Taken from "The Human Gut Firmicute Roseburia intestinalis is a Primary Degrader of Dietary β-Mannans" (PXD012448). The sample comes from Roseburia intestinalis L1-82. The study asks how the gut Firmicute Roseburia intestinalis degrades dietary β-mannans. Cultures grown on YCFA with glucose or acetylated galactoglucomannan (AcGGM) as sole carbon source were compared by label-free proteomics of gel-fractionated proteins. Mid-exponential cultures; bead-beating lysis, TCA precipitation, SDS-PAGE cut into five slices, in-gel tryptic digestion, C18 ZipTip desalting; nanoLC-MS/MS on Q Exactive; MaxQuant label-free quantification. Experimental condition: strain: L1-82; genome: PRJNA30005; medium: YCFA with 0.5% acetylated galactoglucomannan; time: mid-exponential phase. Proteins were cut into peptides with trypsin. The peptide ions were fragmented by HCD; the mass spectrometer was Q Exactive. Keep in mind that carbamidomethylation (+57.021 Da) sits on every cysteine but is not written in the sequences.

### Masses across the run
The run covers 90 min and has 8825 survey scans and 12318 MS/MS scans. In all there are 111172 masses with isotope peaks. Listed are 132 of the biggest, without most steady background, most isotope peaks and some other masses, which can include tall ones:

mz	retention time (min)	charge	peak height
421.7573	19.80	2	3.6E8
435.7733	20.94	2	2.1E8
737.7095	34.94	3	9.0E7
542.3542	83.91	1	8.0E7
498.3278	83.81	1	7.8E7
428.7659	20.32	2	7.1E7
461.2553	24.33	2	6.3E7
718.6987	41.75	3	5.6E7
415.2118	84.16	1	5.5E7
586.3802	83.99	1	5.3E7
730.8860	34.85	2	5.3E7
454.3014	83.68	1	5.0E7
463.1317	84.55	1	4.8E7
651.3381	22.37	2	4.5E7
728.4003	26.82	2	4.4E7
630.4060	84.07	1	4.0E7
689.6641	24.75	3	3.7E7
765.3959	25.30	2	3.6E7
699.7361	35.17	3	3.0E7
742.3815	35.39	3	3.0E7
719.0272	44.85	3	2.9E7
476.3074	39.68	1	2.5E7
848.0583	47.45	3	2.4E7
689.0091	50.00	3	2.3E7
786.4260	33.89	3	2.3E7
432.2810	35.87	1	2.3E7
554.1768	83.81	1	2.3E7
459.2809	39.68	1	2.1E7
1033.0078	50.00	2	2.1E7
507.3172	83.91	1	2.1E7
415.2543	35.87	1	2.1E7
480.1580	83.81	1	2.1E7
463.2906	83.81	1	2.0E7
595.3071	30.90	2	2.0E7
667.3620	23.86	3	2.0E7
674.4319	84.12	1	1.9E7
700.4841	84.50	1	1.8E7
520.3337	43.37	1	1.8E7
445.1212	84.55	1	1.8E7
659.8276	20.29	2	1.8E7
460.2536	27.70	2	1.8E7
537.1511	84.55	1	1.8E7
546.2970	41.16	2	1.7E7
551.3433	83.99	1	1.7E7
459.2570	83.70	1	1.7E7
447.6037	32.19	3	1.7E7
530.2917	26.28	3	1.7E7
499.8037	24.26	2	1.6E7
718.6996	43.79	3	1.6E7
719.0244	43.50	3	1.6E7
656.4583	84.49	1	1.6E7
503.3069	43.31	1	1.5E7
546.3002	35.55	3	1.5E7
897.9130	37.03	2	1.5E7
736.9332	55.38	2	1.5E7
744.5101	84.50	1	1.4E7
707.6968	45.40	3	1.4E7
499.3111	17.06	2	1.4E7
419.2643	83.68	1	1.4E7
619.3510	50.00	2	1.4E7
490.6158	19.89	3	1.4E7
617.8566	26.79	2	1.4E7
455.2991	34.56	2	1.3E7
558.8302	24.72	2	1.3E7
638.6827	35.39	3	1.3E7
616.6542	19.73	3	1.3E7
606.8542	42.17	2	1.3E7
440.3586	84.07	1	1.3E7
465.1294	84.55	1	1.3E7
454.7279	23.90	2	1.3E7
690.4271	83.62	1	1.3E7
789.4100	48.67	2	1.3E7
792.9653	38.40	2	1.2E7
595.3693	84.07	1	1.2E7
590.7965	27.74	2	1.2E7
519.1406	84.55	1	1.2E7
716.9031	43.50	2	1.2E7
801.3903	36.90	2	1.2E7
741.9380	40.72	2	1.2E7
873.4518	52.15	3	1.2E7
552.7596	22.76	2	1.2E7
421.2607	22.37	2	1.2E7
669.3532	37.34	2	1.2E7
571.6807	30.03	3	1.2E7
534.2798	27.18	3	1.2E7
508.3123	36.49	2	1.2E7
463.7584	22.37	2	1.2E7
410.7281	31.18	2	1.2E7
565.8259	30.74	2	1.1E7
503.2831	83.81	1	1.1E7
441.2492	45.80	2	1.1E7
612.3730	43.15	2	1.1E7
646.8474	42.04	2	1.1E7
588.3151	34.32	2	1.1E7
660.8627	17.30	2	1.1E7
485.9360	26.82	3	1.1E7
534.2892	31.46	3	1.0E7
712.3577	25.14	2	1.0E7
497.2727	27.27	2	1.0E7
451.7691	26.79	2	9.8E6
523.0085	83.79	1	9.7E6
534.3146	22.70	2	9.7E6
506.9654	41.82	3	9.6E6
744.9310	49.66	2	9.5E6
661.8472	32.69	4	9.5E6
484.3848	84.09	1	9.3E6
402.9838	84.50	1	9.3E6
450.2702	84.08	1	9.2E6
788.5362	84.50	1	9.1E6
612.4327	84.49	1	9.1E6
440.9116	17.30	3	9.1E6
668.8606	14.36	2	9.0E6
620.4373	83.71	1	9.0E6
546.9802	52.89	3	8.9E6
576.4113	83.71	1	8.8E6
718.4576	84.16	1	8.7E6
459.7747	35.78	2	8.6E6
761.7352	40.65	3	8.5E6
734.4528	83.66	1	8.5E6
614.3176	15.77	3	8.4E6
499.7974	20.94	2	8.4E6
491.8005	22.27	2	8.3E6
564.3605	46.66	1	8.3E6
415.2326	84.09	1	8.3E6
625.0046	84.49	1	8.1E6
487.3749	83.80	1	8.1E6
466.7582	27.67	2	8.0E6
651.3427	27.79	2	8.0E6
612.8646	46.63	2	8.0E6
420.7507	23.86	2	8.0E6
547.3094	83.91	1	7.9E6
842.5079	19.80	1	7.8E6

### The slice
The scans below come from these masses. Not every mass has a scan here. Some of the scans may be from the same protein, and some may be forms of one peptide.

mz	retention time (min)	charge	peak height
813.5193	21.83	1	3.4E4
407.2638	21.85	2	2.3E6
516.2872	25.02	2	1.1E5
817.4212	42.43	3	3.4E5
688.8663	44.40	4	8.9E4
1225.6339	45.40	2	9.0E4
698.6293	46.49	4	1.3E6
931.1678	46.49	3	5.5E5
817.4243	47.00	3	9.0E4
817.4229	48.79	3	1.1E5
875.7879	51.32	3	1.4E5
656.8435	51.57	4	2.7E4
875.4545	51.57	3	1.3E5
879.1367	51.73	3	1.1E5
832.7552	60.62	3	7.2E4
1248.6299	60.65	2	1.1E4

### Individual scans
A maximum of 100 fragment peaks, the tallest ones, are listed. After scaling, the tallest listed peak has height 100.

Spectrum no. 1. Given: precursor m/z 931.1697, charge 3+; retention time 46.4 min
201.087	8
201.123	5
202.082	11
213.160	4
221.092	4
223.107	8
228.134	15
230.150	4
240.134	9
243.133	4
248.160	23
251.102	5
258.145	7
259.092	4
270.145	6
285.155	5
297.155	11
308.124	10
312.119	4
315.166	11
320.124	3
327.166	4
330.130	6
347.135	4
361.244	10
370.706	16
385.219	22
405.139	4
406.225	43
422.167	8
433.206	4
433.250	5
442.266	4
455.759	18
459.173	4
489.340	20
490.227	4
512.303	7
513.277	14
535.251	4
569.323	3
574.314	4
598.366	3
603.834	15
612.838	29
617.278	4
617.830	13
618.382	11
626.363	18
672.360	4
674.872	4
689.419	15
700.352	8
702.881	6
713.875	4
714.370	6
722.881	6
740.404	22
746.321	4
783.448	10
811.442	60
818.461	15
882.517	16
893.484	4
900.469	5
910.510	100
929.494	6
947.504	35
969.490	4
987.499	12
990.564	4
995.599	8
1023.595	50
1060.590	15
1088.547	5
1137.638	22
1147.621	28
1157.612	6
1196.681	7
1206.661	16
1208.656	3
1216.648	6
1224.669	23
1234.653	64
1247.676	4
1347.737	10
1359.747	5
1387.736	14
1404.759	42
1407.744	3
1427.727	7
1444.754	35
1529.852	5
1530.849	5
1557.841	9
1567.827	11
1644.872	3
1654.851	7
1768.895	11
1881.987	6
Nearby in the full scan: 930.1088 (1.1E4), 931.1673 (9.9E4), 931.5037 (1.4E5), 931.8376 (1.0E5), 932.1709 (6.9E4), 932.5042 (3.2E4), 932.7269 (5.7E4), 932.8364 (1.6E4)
Assignments: 248.16 is y2 +TK, 361.24 is y3 +I, 489.34 is y4 +K, 618.38 is y5 +E, 689.42 is y6 +A, 818.46 is y7 +E, 947.50 is y8 +E, 1060.59 is y9 +I, 1147.62 is y10 +S, 574.31 is y10 2+, 1234.65 is y11 +S, 617.83 is y11 2+, 1347.74 is y12 +I, 1404.76 is y13 +G, 702.88 is y13 2+, 1567.83 is y14 +Y, 1654.85 is y15 +S, 1768.90 is y16 +N, 1881.99 is y17 +L, 385.22 is b3 +RID, 513.28 is b4 +Q, 626.36 is b5 +I, 740.40 is b6 +N, 370.71 is b6 2+, 811.44 is b7 +A, 406.23 is b7 2+, 910.51 is b8 +V, 455.76 is b8 2+, 1023.60 is b9 +L, 512.30 is b9 2+, 1137.64 is b10 +N, 569.32 is b10 2+, 1224.67 is b11 +S, 612.84 is b11 2+, 1387.74 is b12 +Y, 1444.75 is b13 +G, 722.88 is b13 2+, 1557.84 is b14 +I, 1644.87 is b15 +S, 230.15 is y2-H2O, 929.49 is y8-H2O, 1216.65 is y11-H2O, 893.48 is b8-NH3, 1206.66 is b11-H2O, 603.83 is b11-H2O 2+, 1427.73 is b13-NH3, 713.88 is b13-H2O 2+, 714.37 is b13-NH3 2+, 598.37 is a5, 783.45 is a7, 882.52 is a8, 995.60 is a9, 1196.68 is a11, 1529.85 is a14, 201.09 is internal EA, 201.12 is internal IS, 202.08 is internal NS, 213.16 is internal VL, 221.09 is internal YG, 223.11 is internal SY-CO, 228.13 is internal IN, 240.13 is internal EK-H2O, 243.13 is internal IE, 251.10 is internal SY, 258.15 is internal EK, 259.09 is internal EE, 285.16 is internal NAV, 297.16 is internal LNS-H2O, 308.12 is internal SYG, 312.12 is internal EEA-H2O, 315.17 is internal LNS, 330.13 is internal EEA, 422.17 is internal NSYG, 442.27 is internal AEKI, 459.17 is internal EEAE, 1530.85 is a14 isotope
Hits: {"RIDQINAVLNSYGISSIEEAEKITK": "99%"}
Protein: GGGtGRT protein (RIL182_01792, C7GFG3)

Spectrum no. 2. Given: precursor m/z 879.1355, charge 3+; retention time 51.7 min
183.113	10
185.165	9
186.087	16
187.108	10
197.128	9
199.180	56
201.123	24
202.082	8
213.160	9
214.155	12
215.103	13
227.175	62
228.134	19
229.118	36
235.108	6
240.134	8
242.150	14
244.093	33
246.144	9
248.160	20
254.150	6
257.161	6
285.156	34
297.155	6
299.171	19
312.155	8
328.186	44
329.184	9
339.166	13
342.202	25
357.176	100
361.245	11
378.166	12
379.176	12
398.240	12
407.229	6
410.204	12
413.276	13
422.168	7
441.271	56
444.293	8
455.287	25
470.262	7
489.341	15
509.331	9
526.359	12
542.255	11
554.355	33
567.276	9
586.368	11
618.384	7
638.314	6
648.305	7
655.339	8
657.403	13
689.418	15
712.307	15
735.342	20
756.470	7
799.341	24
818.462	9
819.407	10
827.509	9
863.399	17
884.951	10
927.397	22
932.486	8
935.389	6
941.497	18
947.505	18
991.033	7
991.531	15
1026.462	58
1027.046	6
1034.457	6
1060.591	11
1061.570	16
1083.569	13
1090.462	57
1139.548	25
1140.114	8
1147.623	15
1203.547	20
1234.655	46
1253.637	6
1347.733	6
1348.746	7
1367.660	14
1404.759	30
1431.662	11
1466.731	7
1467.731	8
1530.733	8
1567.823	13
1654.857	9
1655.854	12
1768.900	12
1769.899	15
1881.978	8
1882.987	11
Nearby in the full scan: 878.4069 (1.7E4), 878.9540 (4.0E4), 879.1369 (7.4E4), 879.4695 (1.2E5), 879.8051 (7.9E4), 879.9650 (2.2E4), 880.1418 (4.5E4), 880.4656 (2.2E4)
Relative to scan 1, the neutral mass is about 156.10 Da lighter. The peaks in common include that scan's y10, y11, y12, y13, y14, y15, y16 and y17. Shifted by that mass: that scan's b3 to 229.12 (b2 here), b4 to 357.18 (b3 here), b5 to 470.26 (b4 here), b7 to 655.34 (b6 here).
Assignments: 248.16 is y2 +TK, 361.25 is y3 +I, 489.34 is y4 +K, 618.38 is y5 +E, 689.42 is y6 +A, 818.46 is y7 +E, 947.51 is y8 +E, 1060.59 is y9 +I, 1147.62 is y10 +S, 1234.66 is y11 +S, 1347.73 is y12 +I, 1404.76 is y13 +G, 1567.82 is y14 +Y, 1654.86 is y15 +S, 1768.90 is y16 +N, 884.95 is y16 2+, 1881.98 is y17 +L, 941.50 is y17 2+, 991.03 is y18 2+ +V, 1083.57 is y20 2+ +NA, 1140.11 is y21 2+ +I, 229.12 is b2 +ID, 357.18 is b3 +Q, 470.26 is b4 +I, 655.34 is b6 +NA, 932.49 is y17-H2O 2+, 339.17 is b3-H2O, 567.28 is b5-NH3, 638.31 is b6-NH3, 201.12 is a2, 329.18 is a3, 285.16 is internal NAV, 299.17 is internal INA, 398.24 is internal INAV, 422.17 is internal NSYG, 991.53 is y18 2+ isotope, 1348.75 is y12 isotope, 1655.85 is y15 isotope, 1769.90 is y16 isotope, 1882.99 is y17 isotope
Hits: {"IDQINAVLNSYGISSIEEAEKITK": "99%"}
Protein: GGGtGRT protein (RIL182_01792, C7GFG3)

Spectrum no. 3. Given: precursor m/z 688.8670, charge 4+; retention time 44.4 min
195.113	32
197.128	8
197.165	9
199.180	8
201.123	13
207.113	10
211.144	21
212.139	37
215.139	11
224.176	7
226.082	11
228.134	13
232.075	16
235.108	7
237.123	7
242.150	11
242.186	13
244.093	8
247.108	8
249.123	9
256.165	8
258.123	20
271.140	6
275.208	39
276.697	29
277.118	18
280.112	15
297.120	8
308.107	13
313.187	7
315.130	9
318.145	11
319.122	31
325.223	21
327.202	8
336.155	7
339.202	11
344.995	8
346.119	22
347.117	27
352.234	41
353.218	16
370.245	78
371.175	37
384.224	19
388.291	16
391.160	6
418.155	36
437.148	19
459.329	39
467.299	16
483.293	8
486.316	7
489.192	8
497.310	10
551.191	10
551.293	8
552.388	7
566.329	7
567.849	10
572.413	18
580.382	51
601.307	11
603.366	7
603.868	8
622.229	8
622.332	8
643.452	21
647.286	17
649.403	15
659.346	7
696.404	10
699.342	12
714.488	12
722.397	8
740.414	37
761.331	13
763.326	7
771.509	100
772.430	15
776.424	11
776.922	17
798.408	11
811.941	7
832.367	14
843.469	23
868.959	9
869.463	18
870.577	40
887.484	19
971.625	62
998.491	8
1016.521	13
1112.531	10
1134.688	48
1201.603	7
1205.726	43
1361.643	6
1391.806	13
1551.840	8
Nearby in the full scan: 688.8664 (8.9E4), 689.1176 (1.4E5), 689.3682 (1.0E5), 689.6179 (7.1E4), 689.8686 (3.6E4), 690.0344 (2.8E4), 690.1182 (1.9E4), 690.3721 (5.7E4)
Assignments: 275.21 is y2 +KK, 388.29 is y3 +I, 459.33 is y4 +A, 572.41 is y5 +I, 643.45 is y6 +A, 714.49 is y7 +A, 771.51 is y8 +G, 870.58 is y9 +V, 971.63 is y10 +T, 486.32 is y10 2+, 1134.69 is y11 +Y, 567.85 is y11 2+, 1205.73 is y12 +A, 603.37 is y12 2+, 1391.81 is y13 +W, 696.40 is y13 2+, 1551.84 is y14 +C, 776.42 is y14 2+, 811.94 is y15 2+ +A, 868.96 is y16 2+ +N, 242.19 is b2 +KI, 370.25 is b3 +Q, 467.30 is b4 +P, 580.38 is b5 +I, 740.41 is b6 +C, 887.48 is b7 +F, 1016.52 is b8 +E, 1201.60 is b10 +NA, 601.31 is b10 2+, 1361.64 is b11 +C, 224.18 is b2-H2O, 352.23 is b3-H2O, 353.22 is b3-NH3, 722.40 is b6-H2O, 552.39 is a5, 201.12 is internal TV, 207.11 is internal AY-CO, 211.14 is internal PI, 226.08 is internal EN-H2O, 228.13 is internal VGA, 232.08 is internal AC, 235.11 is internal AY, 242.15 is internal IQ, 244.09 is internal EN, 249.12 is internal FE-CO, 256.17 is internal AAI, 258.12 is internal WA, 277.12 is internal FE, 280.11 is internal CF-CO, 297.12 is internal ENA-H2O, 308.11 is internal CF, 313.19 is internal GAAI, 315.13 is internal ENA, 318.15 is internal AYT-H2O, 319.12 is internal CW-CO, 327.20 is internal AAIA, 336.16 is internal AYT, 339.20 is internal IQP, 346.12 is internal NAC, 347.12 is internal CW, 371.18 is internal PIC, 391.16 is internal FEN, 418.16 is internal ACW, 437.15 is internal CFE, 489.19 is internal ACWA, 551.19 is internal CFEN, 647.29 is internal PICFE, 761.33 is internal PICFEN, 603.87 is y12 2+ isotope, 776.92 is y14 2+ isotope
Hits: {"KIQPICFENACWAYTVGAAIAIKK": "99%"}
Protein: GGGtGRT protein (RIL182_01792, C7GFG3)

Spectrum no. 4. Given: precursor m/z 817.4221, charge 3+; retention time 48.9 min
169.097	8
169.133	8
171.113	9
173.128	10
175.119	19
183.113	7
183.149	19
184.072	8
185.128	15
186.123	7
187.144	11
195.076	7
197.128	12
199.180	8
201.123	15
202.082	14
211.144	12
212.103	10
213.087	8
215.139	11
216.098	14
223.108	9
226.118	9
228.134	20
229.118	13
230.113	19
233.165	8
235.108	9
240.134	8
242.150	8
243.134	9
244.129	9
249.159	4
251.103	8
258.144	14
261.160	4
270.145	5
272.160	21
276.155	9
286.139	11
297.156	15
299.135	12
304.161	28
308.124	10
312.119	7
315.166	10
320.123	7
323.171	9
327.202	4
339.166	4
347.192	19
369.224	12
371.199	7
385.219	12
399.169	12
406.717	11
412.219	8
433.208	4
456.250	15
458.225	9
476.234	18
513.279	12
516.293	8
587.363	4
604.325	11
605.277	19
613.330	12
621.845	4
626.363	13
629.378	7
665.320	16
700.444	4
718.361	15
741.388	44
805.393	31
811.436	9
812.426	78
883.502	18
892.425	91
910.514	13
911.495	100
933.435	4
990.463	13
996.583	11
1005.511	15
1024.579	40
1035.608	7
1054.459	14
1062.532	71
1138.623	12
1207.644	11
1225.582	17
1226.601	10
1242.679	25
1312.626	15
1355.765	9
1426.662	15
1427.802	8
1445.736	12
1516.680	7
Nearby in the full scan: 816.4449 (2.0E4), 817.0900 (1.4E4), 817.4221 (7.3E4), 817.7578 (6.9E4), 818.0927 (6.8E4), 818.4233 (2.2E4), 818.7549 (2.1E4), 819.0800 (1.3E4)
Against scan 1, the neutral mass is about 341.24 Da lighter. Recurring here: that scan's b3, b4 and b5.
Assignments: 276.16 is y2 +EK, 347.19 is y3 +A, 476.23 is y4 +E, 605.28 is y5 +E, 718.36 is y6 +I, 805.39 is y7 +S, 892.43 is y8 +S, 1005.51 is y9 +I, 1062.53 is y10 +G, 1312.63 is y12 +SY, 1426.66 is y13 +N, 385.22 is b3 +RID, 513.28 is b4 +Q, 626.36 is b5 +I, 741.39 is b6 +N[+0.9840], 371.20 is b6 2+, 812.43 is b7 +A, 406.72 is b7 2+, 911.50 is b8 +V, 456.25 is b8 2+, 1024.58 is b9 +L, 1138.62 is b10 +N, 613.33 is b11 2+ +S, 1445.74 is b13 +YG, 258.14 is y2-H2O, 458.23 is y4-H2O, 1207.64 is b11-H2O, 604.33 is b11-H2O 2+, 883.50 is a8, 996.58 is a9, 171.11 is internal AV, 173.13 is internal IS-CO, 183.11 is internal IS-H2O, 184.07 is internal NS-H2O, 201.12 is internal IS, 202.08 is internal NS, 215.14 is internal IE-CO, 223.11 is internal SY-CO, 228.13 is internal LN, 229.12 is internal ID, 242.15 is internal QI, 243.13 is internal IE, 251.10 is internal SY, 286.14 is internal N[+0.9840]AV, 297.16 is internal LNS-H2O, 308.12 is internal SYG, 315.17 is internal LNS, 327.20 is internal VLN
Hits: {"RIDQIN[+0.9840]AVLNSYGISSIEEAEK": "99%"}
Protein: GGGtGRT protein (RIL182_01792, C7GFG3)

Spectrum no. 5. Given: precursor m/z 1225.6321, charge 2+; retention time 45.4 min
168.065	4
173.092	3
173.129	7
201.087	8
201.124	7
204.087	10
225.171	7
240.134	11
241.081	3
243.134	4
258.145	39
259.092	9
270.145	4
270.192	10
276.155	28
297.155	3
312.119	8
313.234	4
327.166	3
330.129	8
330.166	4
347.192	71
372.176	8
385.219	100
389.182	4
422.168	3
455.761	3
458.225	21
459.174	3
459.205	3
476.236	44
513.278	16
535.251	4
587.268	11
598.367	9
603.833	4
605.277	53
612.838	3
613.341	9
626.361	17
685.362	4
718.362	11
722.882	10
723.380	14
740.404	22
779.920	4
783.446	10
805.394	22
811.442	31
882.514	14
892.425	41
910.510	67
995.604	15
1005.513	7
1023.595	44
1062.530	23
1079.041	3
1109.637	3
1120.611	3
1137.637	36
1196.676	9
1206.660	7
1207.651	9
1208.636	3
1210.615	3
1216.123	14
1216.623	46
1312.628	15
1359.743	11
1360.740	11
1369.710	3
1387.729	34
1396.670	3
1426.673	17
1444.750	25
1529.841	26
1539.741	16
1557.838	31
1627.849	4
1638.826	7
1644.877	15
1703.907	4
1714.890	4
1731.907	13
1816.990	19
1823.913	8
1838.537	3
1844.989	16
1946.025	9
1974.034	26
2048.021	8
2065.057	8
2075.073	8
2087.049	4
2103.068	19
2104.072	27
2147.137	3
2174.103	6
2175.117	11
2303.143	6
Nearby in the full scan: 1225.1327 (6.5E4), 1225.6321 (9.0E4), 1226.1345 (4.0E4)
Assignments: 276.16 is y2 +EK, 347.19 is y3 +A, 476.24 is y4 +E, 605.28 is y5 +E, 718.36 is y6 +I, 805.39 is y7 +S, 892.43 is y8 +S, 1005.51 is y9 +I, 1062.53 is y10 +G, 1312.63 is y12 +SY, 1426.67 is y13 +N, 1539.74 is y14 +L, 1638.83 is y15 +V, 1823.91 is y17 +NA, 2065.06 is y19 +QI, 270.19 is b2 +RI, 385.22 is b3 +D, 513.28 is b4 +Q, 626.36 is b5 +I, 740.40 is b6 +N, 811.44 is b7 +A, 910.51 is b8 +V, 1023.60 is b9 +L, 1137.64 is b10 +N, 612.84 is b11 2+ +S, 1387.73 is b12 +Y, 1444.75 is b13 +G, 722.88 is b13 2+, 1557.84 is b14 +I, 1644.88 is b15 +S, 1731.91 is b16 +S, 1844.99 is b17 +I, 1974.03 is b18 +E, 2103.07 is b19 +E, 2174.10 is b20 +A, 2303.14 is b21 +E, 258.15 is y2-H2O, 330.17 is y3-NH3, 458.23 is y4-H2O, 459.21 is y4-NH3, 587.27 is y5-H2O, 2048.02 is y19-NH3, 723.38 is b6-NH3, 1120.61 is b10-NH3, 1206.66 is b11-H2O, 1207.65 is b11-NH3, 603.83 is b11-H2O 2+, 1369.71 is b12-H2O, 685.36 is b12-H2O 2+, 1627.85 is b15-NH3, 1714.89 is b16-NH3, 1079.04 is b20-NH3 2+, 598.37 is a5, 783.45 is a7, 882.51 is a8, 995.60 is a9, 1109.64 is a10, 1359.74 is a12, 1529.84 is a14, 1703.91 is a16, 1816.99 is a17, 1946.03 is a18, 2075.07 is a19, 1216.12 is p-H2O 2+, 1216.62 is p-NH3 2+, 173.09 is internal EA-CO, 173.13 is internal IS-CO, 201.09 is internal EA, 201.12 is internal IS, 241.08 is internal EE-H2O, 243.13 is internal IE, 259.09 is internal EE, 312.12 is internal EEA-H2O, 330.13 is internal EEA, 372.18 is internal IEE, 422.17 is internal NSYG, 459.17 is internal EEAE, 613.34 is b11 2+ isotope, 1360.74 is a12 isotope, 2104.07 is b19 isotope, 2175.12 is b20 isotope
Hits: {"RIDQINAVLNSYGISSIEEAEK isolated at M+1": "99%"}
Protein: GGGtGRT protein (RIL182_01792, C7GFG3)

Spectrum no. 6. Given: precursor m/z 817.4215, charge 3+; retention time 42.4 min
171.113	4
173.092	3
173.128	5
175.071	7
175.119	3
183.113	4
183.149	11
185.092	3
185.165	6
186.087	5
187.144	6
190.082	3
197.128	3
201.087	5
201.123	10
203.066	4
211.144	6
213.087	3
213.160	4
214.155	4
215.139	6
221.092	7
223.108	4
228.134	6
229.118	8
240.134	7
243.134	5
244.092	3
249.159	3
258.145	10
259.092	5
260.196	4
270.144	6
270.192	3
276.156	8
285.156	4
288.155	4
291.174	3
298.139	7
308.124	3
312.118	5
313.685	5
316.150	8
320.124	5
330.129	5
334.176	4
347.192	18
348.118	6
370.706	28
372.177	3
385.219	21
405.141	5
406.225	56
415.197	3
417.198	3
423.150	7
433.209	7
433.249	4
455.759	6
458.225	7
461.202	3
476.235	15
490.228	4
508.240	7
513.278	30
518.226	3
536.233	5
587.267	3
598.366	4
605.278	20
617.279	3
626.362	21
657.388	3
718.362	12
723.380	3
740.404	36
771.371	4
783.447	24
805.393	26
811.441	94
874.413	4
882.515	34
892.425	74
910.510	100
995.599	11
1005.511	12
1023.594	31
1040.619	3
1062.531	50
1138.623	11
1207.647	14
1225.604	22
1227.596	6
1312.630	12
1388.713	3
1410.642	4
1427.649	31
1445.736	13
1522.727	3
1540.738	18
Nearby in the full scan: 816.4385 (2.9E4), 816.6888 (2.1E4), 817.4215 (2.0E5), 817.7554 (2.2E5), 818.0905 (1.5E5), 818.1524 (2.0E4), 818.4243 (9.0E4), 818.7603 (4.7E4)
The same precursor as scan 4, but 7 min earlier. A modification may sit on another residue here, which would move the fragments between the two sites. Recurring here: that scan's y4, y5, y6, y7, y8, y9, y10 and y12.
Assignments: 276.16 is y2 +EK, 347.19 is y3 +A, 476.24 is y4 +E, 605.28 is y5 +E, 718.36 is y6 +I, 805.39 is y7 +S, 892.43 is y8 +S, 1005.51 is y9 +I, 1062.53 is y10 +G, 1225.60 is y11 +Y, 1312.63 is y12 +S, 1427.65 is y13 +N[+0.9840], 1540.74 is y14 +L, 270.19 is b2 +RI, 385.22 is b3 +D, 513.28 is b4 +Q, 626.36 is b5 +I, 313.69 is b5 2+, 740.40 is b6 +N, 370.71 is b6 2+, 811.44 is b7 +A, 406.23 is b7 2+, 910.51 is b8 +V, 455.76 is b8 2+, 1023.59 is b9 +L, 1138.62 is b10 +N[+0.9840], 1388.71 is b12 +SY, 1445.74 is b13 +G, 258.15 is y2-H2O, 458.23 is y4-H2O, 587.27 is y5-H2O, 874.41 is y8-H2O, 1522.73 is y14-H2O, 1207.65 is b11-H2O, 598.37 is a5, 783.45 is a7, 882.52 is a8, 995.60 is a9, 171.11 is internal AV, 173.09 is internal EA-CO, 173.13 is internal IS-CO, 175.07 is internal SS, 183.11 is internal IS-H2O, 185.17 is internal VL-CO, 186.09 is internal NA, 201.09 is internal EA, 201.12 is internal IS, 203.07 is internal N[+0.9840]S, 213.16 is internal VL, 215.14 is internal IE-CO, 221.09 is internal YG, 228.13 is internal IN, 229.12 is internal ID, 243.13 is internal IE, 244.09 is internal DQ, 259.09 is internal EE, 270.14 is internal ISS-H2O, 285.16 is internal NAV, 288.16 is internal ISS, 298.14 is internal LN[+0.9840]S-H2O, 308.12 is internal SYG, 312.12 is internal EEA-H2O, 316.15 is internal LN[+0.9840]S, 330.13 is internal EEA, 334.18 is internal YGI, 372.18 is internal IEE, 417.20 is internal SSIE, 423.15 is internal N[+0.9840]SYG
Hits: {"RIDQINAVLN[+0.9840]SYGISSIEEAEK": "99%"}
Protein: GGGtGRT protein (RIL182_01792, C7GFG3)

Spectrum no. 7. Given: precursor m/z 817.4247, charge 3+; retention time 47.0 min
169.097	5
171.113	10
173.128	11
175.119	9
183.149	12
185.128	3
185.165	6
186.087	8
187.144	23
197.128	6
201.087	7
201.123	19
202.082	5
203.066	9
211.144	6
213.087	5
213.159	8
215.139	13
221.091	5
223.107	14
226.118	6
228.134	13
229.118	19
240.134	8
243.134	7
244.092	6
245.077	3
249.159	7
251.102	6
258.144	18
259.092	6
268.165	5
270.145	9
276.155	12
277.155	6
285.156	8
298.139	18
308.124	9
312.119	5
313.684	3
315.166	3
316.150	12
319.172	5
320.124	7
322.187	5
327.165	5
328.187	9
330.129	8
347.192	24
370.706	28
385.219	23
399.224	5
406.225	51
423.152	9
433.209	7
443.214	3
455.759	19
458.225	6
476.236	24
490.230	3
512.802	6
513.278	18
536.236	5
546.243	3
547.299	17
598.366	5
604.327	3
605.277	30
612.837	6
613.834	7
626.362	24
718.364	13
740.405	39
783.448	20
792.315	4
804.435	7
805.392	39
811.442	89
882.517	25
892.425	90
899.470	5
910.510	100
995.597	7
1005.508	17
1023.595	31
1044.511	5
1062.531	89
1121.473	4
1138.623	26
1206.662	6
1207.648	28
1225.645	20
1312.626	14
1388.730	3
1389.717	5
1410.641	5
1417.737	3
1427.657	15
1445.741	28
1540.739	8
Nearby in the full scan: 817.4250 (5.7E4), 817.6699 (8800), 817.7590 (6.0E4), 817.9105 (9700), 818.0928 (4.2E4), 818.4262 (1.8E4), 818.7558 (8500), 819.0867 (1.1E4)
Same precursor as scan 4, but 2 min earlier. A modification may sit on another residue here, which would move the fragments between the two sites. Recurring here: scan 4's y4, y5, y6, y7, y8, y9, y10 and y12.
Assignments: 276.16 is y2 +EK, 347.19 is y3 +A, 476.24 is y4 +E, 605.28 is y5 +E, 718.36 is y6 +I, 805.39 is y7 +S, 892.43 is y8 +S, 1005.51 is y9 +I, 1062.53 is y10 +G, 1312.63 is y12 +SY, 1427.66 is y13 +N[+0.9840], 1540.74 is y14 +L, 385.22 is b3 +RID, 513.28 is b4 +Q, 626.36 is b5 +I, 313.68 is b5 2+, 740.41 is b6 +N, 370.71 is b6 2+, 811.44 is b7 +A, 406.23 is b7 2+, 910.51 is b8 +V, 455.76 is b8 2+, 1023.60 is b9 +L, 1138.62 is b10 +N[+0.9840], 1225.65 is b11 +S, 1445.74 is b13 +YG, 258.14 is y2-H2O, 458.23 is y4-H2O, 1044.51 is y10-H2O, 1207.65 is b11-H2O, 604.33 is b11-H2O 2+, 598.37 is a5, 783.45 is a7, 882.52 is a8, 995.60 is a9, 1417.74 is a13, 171.11 is internal AV, 173.13 is internal IS-CO, 185.17 is internal VL-CO, 186.09 is internal NA, 201.09 is internal EA, 201.12 is internal IS, 203.07 is internal N[+0.9840]S, 213.16 is internal VL, 215.14 is internal IE-CO, 221.09 is internal YG, 223.11 is internal SY-CO, 228.13 is internal IN, 229.12 is internal ID, 243.13 is internal IE, 244.09 is internal DQ, 251.10 is internal SY, 259.09 is internal EE, 285.16 is internal NAV, 298.14 is internal LN[+0.9840]S-H2O, 308.12 is internal SYG, 312.12 is internal EEA-H2O, 316.15 is internal LN[+0.9840]S, 328.19 is internal VLN[+0.9840], 330.13 is internal EEA, 399.22 is internal AVLN[+0.9840], 423.15 is internal N[+0.9840]SYG, 443.21 is internal IEEA
Hits: {"RIDQINAVLN[+0.9840]SYGISSIEEAEK": "99%"}
Protein: GGGtGRT protein (RIL182_01792, C7GFG3)

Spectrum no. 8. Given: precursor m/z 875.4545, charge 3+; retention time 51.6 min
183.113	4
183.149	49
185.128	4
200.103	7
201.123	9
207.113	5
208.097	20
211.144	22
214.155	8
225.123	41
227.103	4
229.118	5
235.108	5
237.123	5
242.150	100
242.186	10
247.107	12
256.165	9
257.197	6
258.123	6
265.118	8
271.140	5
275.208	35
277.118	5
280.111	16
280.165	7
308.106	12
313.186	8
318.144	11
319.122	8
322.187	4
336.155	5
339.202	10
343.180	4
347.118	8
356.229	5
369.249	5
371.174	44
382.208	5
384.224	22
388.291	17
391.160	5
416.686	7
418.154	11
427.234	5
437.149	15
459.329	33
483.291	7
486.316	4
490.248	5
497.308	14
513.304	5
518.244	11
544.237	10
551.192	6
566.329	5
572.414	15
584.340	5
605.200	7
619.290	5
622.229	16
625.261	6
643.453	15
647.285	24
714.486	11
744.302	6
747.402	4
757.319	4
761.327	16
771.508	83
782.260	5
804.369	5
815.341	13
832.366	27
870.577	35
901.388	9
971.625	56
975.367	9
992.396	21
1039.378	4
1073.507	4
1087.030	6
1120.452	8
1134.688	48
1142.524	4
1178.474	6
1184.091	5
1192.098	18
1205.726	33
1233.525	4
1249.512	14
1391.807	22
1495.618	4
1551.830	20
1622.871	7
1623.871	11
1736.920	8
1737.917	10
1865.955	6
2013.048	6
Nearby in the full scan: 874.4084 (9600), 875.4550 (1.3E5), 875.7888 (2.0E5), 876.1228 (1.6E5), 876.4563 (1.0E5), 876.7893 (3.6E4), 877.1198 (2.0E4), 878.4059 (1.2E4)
Compared with scan 3, the neutral mass is about 128.10 Da lighter. Recurring here: that scan's y8, y9, y10, y10 2+, y11, y12, y13 and y14. Moved by the same mass: that scan's b3 to 242.15 (b2 here), b4 to 339.20 (b3 here), b10 to 1073.51 (b9 here).
Assignments: 275.21 is y2 +KK, 388.29 is y3 +I, 459.33 is y4 +A, 572.41 is y5 +I, 643.45 is y6 +A, 714.49 is y7 +A, 771.51 is y8 +G, 870.58 is y9 +V, 971.63 is y10 +T, 486.32 is y10 2+, 1134.69 is y11 +Y, 1205.73 is y12 +A, 1391.81 is y13 +W, 1551.83 is y14 +C, 1622.87 is y15 +A, 1736.92 is y16 +N, 1865.96 is y17 +E, 1087.03 is y19 2+ +CF, 1192.10 is y21 2+ +PI, 242.15 is b2 +IQ, 339.20 is b3 +P, 1073.51 is b9, 257.20 is y2-H2O, 225.12 is b2-NH3, 214.16 is a2, 183.11 is internal TV-H2O, 183.15 is internal PI-CO, 185.13 is internal AI, 200.10 is internal GAA, 201.12 is internal TV, 207.11 is internal AY-CO, 211.14 is internal PI, 235.11 is internal AY, 237.12 is internal YT-CO, 242.19 is internal IK, 247.11 is internal YT-H2O, 256.17 is internal AAI, 258.12 is internal WA, 265.12 is internal YT, 277.12 is internal FE, 280.11 is internal CF-CO, 308.11 is internal CF, 313.19 is internal GAAI, 318.14 is internal AYT-H2O, 319.12 is internal CW-CO, 336.16 is internal AYT, 347.12 is internal CW, 369.25 is internal AIAI, 371.17 is internal PIC, 391.16 is internal FEN, 418.15 is internal ACW, 437.15 is internal CFE, 518.24 is internal PICF, 551.19 is internal CFEN, 647.29 is internal PICFE, 761.33 is internal PICFEN, 1623.87 is y15 isotope, 1737.92 is y16 isotope
Hits: {"IQPICFENACWAYTVGAAIAIKK": "99%"}
Protein: GGGtGRT protein (RIL182_01792, C7GFG3)

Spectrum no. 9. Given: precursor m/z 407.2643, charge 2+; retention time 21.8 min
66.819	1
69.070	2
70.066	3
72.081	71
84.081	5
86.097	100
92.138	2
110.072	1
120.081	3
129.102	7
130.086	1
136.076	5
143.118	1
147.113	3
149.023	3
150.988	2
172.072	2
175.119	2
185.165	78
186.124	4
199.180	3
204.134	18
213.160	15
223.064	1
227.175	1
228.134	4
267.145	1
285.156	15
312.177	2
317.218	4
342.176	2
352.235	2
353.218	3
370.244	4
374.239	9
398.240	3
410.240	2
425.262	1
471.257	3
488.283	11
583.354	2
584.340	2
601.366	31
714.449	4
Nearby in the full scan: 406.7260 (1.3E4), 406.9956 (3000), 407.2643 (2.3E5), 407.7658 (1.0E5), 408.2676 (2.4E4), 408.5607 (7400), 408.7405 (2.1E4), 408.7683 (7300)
Assignments: 147.11 is y1 +K, 204.13 is y2 +G, 317.22 is y3 +L, 374.24 is y4 +G, 488.28 is y5 +N, 601.37 is y6 +L, 714.45 is y7 +I, 213.16 is b2 +VI, 129.10 is y1-H2O, 130.09 is y1-NH3, 186.12 is y2-H2O, 471.26 is y5-NH3, 584.34 is y6-NH3, 185.17 is a2, 172.07 is internal NG, 199.18 is internal IL-CO, 227.18 is internal IL, 228.13 is internal LN, 285.16 is internal LNG, 342.18 is internal NGLG, 398.24 is internal ILNG, 72.08 is V immonium, 84.08 is K-NH3 immonium, 86.10 is L/I immonium
Hits: {"VILNGLGK": "99%"}
Protein: GGGtGRT protein (RIL182_01792, C7GFG3)

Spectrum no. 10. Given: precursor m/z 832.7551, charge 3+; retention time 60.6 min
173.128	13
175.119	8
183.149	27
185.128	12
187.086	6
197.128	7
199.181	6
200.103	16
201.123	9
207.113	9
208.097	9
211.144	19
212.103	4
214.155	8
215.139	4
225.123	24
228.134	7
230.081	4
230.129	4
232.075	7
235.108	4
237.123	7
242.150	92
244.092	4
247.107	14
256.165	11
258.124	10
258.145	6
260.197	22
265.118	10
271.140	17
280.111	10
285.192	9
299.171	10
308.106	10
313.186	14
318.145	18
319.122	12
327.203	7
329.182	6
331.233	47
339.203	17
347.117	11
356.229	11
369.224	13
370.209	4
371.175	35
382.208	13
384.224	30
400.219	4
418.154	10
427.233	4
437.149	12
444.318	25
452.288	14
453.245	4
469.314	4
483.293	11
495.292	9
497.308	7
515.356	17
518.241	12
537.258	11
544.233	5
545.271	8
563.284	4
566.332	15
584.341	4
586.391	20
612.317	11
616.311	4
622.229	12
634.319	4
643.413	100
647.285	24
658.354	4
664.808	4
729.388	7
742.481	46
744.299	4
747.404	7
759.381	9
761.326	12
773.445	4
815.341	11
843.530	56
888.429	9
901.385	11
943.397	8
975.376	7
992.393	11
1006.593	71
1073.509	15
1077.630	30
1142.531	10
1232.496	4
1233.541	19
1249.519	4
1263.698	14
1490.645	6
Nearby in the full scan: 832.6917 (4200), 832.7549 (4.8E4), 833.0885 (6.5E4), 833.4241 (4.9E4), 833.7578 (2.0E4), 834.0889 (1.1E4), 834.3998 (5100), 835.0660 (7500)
Against scan 8, this peptide measures about 128.10 Da lighter. The peaks in common include that scan's b2, b3 and b9. Shifted by that mass: scan 8's y3 to 260.20 (y2 here), y4 to 331.23 (y3 here), y5 to 444.32 (y4 here), y6 to 515.36 (y5 here), y7 to 586.39 (y6 here).
Assignments: 260.20 is y2 +IK, 331.23 is y3 +A, 444.32 is y4 +I, 515.36 is y5 +A, 586.39 is y6 +A, 643.41 is y7 +G, 742.48 is y8 +V, 843.53 is y9 +T, 1006.59 is y10 +Y, 1077.63 is y11 +A, 1263.70 is y12 +W, 242.15 is b2 +IQ, 339.20 is b3 +P, 452.29 is b4 +I, 612.32 is b5 +C, 759.38 is b6 +F, 888.43 is b7 +E, 1073.51 is b9 +NA, 1233.54 is b10 +C, 1490.65 is b12 +WA, 225.12 is b2-NH3, 214.16 is a2, 173.13 is internal TV-CO, 183.15 is internal PI-CO, 185.13 is internal AI, 200.10 is internal GAA, 201.12 is internal TV, 207.11 is internal AY-CO, 211.14 is internal PI, 228.13 is internal VGA, 230.13 is internal WA-CO, 232.08 is internal AC, 235.11 is internal AY, 237.12 is internal YT-CO, 244.09 is internal EN, 247.11 is internal YT-H2O, 256.17 is internal AAI, 258.12 is internal WA, 258.15 is internal TVG, 265.12 is internal YT, 280.11 is internal CF-CO, 299.17 is internal VGAA, 308.11 is internal CF, 313.19 is internal GAAI, 319.12 is internal CW-CO, 327.20 is internal AAIA, 329.18 is internal TVGA, 347.12 is internal CW, 371.18 is internal PIC, 418.15 is internal ACW, 437.15 is internal CFE, 518.24 is internal PICF, 647.29 is internal PICFE, 761.33 is internal PICFEN
Hits: {"IQPICFENACWAYTVGAAIAIK": "99%"}
Protein: GGGtGRT protein (RIL182_01792, C7GFG3)

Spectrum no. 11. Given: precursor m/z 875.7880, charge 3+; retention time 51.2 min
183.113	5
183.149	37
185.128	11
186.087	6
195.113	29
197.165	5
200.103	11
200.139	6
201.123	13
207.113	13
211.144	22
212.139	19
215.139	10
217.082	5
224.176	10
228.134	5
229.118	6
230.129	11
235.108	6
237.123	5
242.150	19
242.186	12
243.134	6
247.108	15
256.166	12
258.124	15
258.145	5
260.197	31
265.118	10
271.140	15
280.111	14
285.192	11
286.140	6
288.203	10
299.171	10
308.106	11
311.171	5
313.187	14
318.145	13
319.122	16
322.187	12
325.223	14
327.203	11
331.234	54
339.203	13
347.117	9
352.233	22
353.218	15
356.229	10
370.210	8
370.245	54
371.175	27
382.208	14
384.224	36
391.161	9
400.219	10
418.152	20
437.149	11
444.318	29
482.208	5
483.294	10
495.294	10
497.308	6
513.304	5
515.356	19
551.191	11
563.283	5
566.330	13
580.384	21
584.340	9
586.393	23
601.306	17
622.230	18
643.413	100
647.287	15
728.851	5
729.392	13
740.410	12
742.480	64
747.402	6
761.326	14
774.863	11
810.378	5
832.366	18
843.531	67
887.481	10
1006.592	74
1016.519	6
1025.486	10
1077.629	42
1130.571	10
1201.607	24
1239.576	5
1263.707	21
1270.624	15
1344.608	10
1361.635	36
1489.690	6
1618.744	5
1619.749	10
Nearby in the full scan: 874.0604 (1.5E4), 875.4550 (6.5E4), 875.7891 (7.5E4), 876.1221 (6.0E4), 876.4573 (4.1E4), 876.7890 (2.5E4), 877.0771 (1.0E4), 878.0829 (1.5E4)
Assignments: 260.20 is y2 +IK, 331.23 is y3 +A, 444.32 is y4 +I, 515.36 is y5 +A, 586.39 is y6 +A, 643.41 is y7 +G, 742.48 is y8 +V, 843.53 is y9 +T, 1006.59 is y10 +Y, 1077.63 is y11 +A, 1263.71 is y12 +W, 242.19 is b2 +KI, 370.25 is b3 +Q, 580.38 is b5 +PI, 740.41 is b6 +C, 887.48 is b7 +F, 1016.52 is b8 +E, 1130.57 is b9 +N, 1201.61 is b10 +A, 601.31 is b10 2+, 1361.64 is b11 +C, 1618.74 is b13 +WA, 224.18 is b2-H2O, 352.23 is b3-H2O, 353.22 is b3-NH3, 1344.61 is b11-NH3, 183.11 is internal TV-H2O, 183.15 is internal PI-CO, 185.13 is internal AI, 186.09 is internal NA, 200.10 is internal GAA, 201.12 is internal TV, 207.11 is internal AY-CO, 211.14 is internal PI, 228.13 is internal VGA, 230.13 is internal WA-CO, 235.11 is internal AY, 237.12 is internal YT-CO, 242.15 is internal IQ, 247.11 is internal YT-H2O, 256.17 is internal AAI, 258.12 is internal WA, 258.15 is internal TVG, 265.12 is internal YT, 280.11 is internal CF-CO, 299.17 is internal VGAA, 308.11 is internal CF, 313.19 is internal GAAI, 319.12 is internal CW-CO, 327.20 is internal AAIA, 339.20 is internal IQP, 347.12 is internal CW, 371.18 is internal PIC, 391.16 is internal FEN, 418.15 is internal ACW, 437.15 is internal CFE, 551.19 is internal CFEN, 647.29 is internal PICFE, 761.33 is internal PICFEN, 1619.75 is b13 isotope
Hits: {"KIQPICFENACWAYTVGAAIAIK isolated at M+1": "99%"}
Protein: GGGtGRT protein (RIL182_01792, C7GFG3)

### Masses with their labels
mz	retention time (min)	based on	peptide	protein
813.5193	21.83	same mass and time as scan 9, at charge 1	VILNGLGK	GGGtGRT protein (C7GFG3)
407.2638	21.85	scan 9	VILNGLGK	GGGtGRT protein (C7GFG3)
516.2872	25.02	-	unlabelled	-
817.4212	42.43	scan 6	RIDQINAVLN[+0.9840]SYGISSIEEAEK	GGGtGRT protein (C7GFG3)
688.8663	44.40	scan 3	KIQPICFENACWAYTVGAAIAIKK	GGGtGRT protein (C7GFG3)
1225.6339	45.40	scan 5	RIDQINAVLNSYGISSIEEAEK isolated at M+1	GGGtGRT protein (C7GFG3)
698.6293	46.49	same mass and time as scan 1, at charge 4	RIDQINAVLNSYGISSIEEAEKITK	GGGtGRT protein (C7GFG3)
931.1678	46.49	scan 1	RIDQINAVLNSYGISSIEEAEKITK	GGGtGRT protein (C7GFG3)
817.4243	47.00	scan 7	RIDQINAVLN[+0.9840]SYGISSIEEAEK	GGGtGRT protein (C7GFG3)
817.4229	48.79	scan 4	RIDQIN[+0.9840]AVLNSYGISSIEEAEK	GGGtGRT protein (C7GFG3)
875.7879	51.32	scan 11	KIQPICFENACWAYTVGAAIAIK isolated at M+1	GGGtGRT protein (C7GFG3)
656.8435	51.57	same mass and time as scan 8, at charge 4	IQPICFENACWAYTVGAAIAIKK	GGGtGRT protein (C7GFG3)
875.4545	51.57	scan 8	IQPICFENACWAYTVGAAIAIKK	GGGtGRT protein (C7GFG3)
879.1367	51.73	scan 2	IDQINAVLNSYGISSIEEAEKITK	GGGtGRT protein (C7GFG3)
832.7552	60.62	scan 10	IQPICFENACWAYTVGAAIAIK	GGGtGRT protein (C7GFG3)
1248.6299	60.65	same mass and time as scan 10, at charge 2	IQPICFENACWAYTVGAAIAIK	GGGtGRT protein (C7GFG3)

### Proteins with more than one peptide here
- Scans 1, 2, 3, 4, 5, 6, 7, 8, 9, 10 and 11: 8 peptides of GGGtGRT protein (RIL182_01792, C7GFG3). These scans cover residues 10-34, 46-69 and 151-158 of its 336 residues.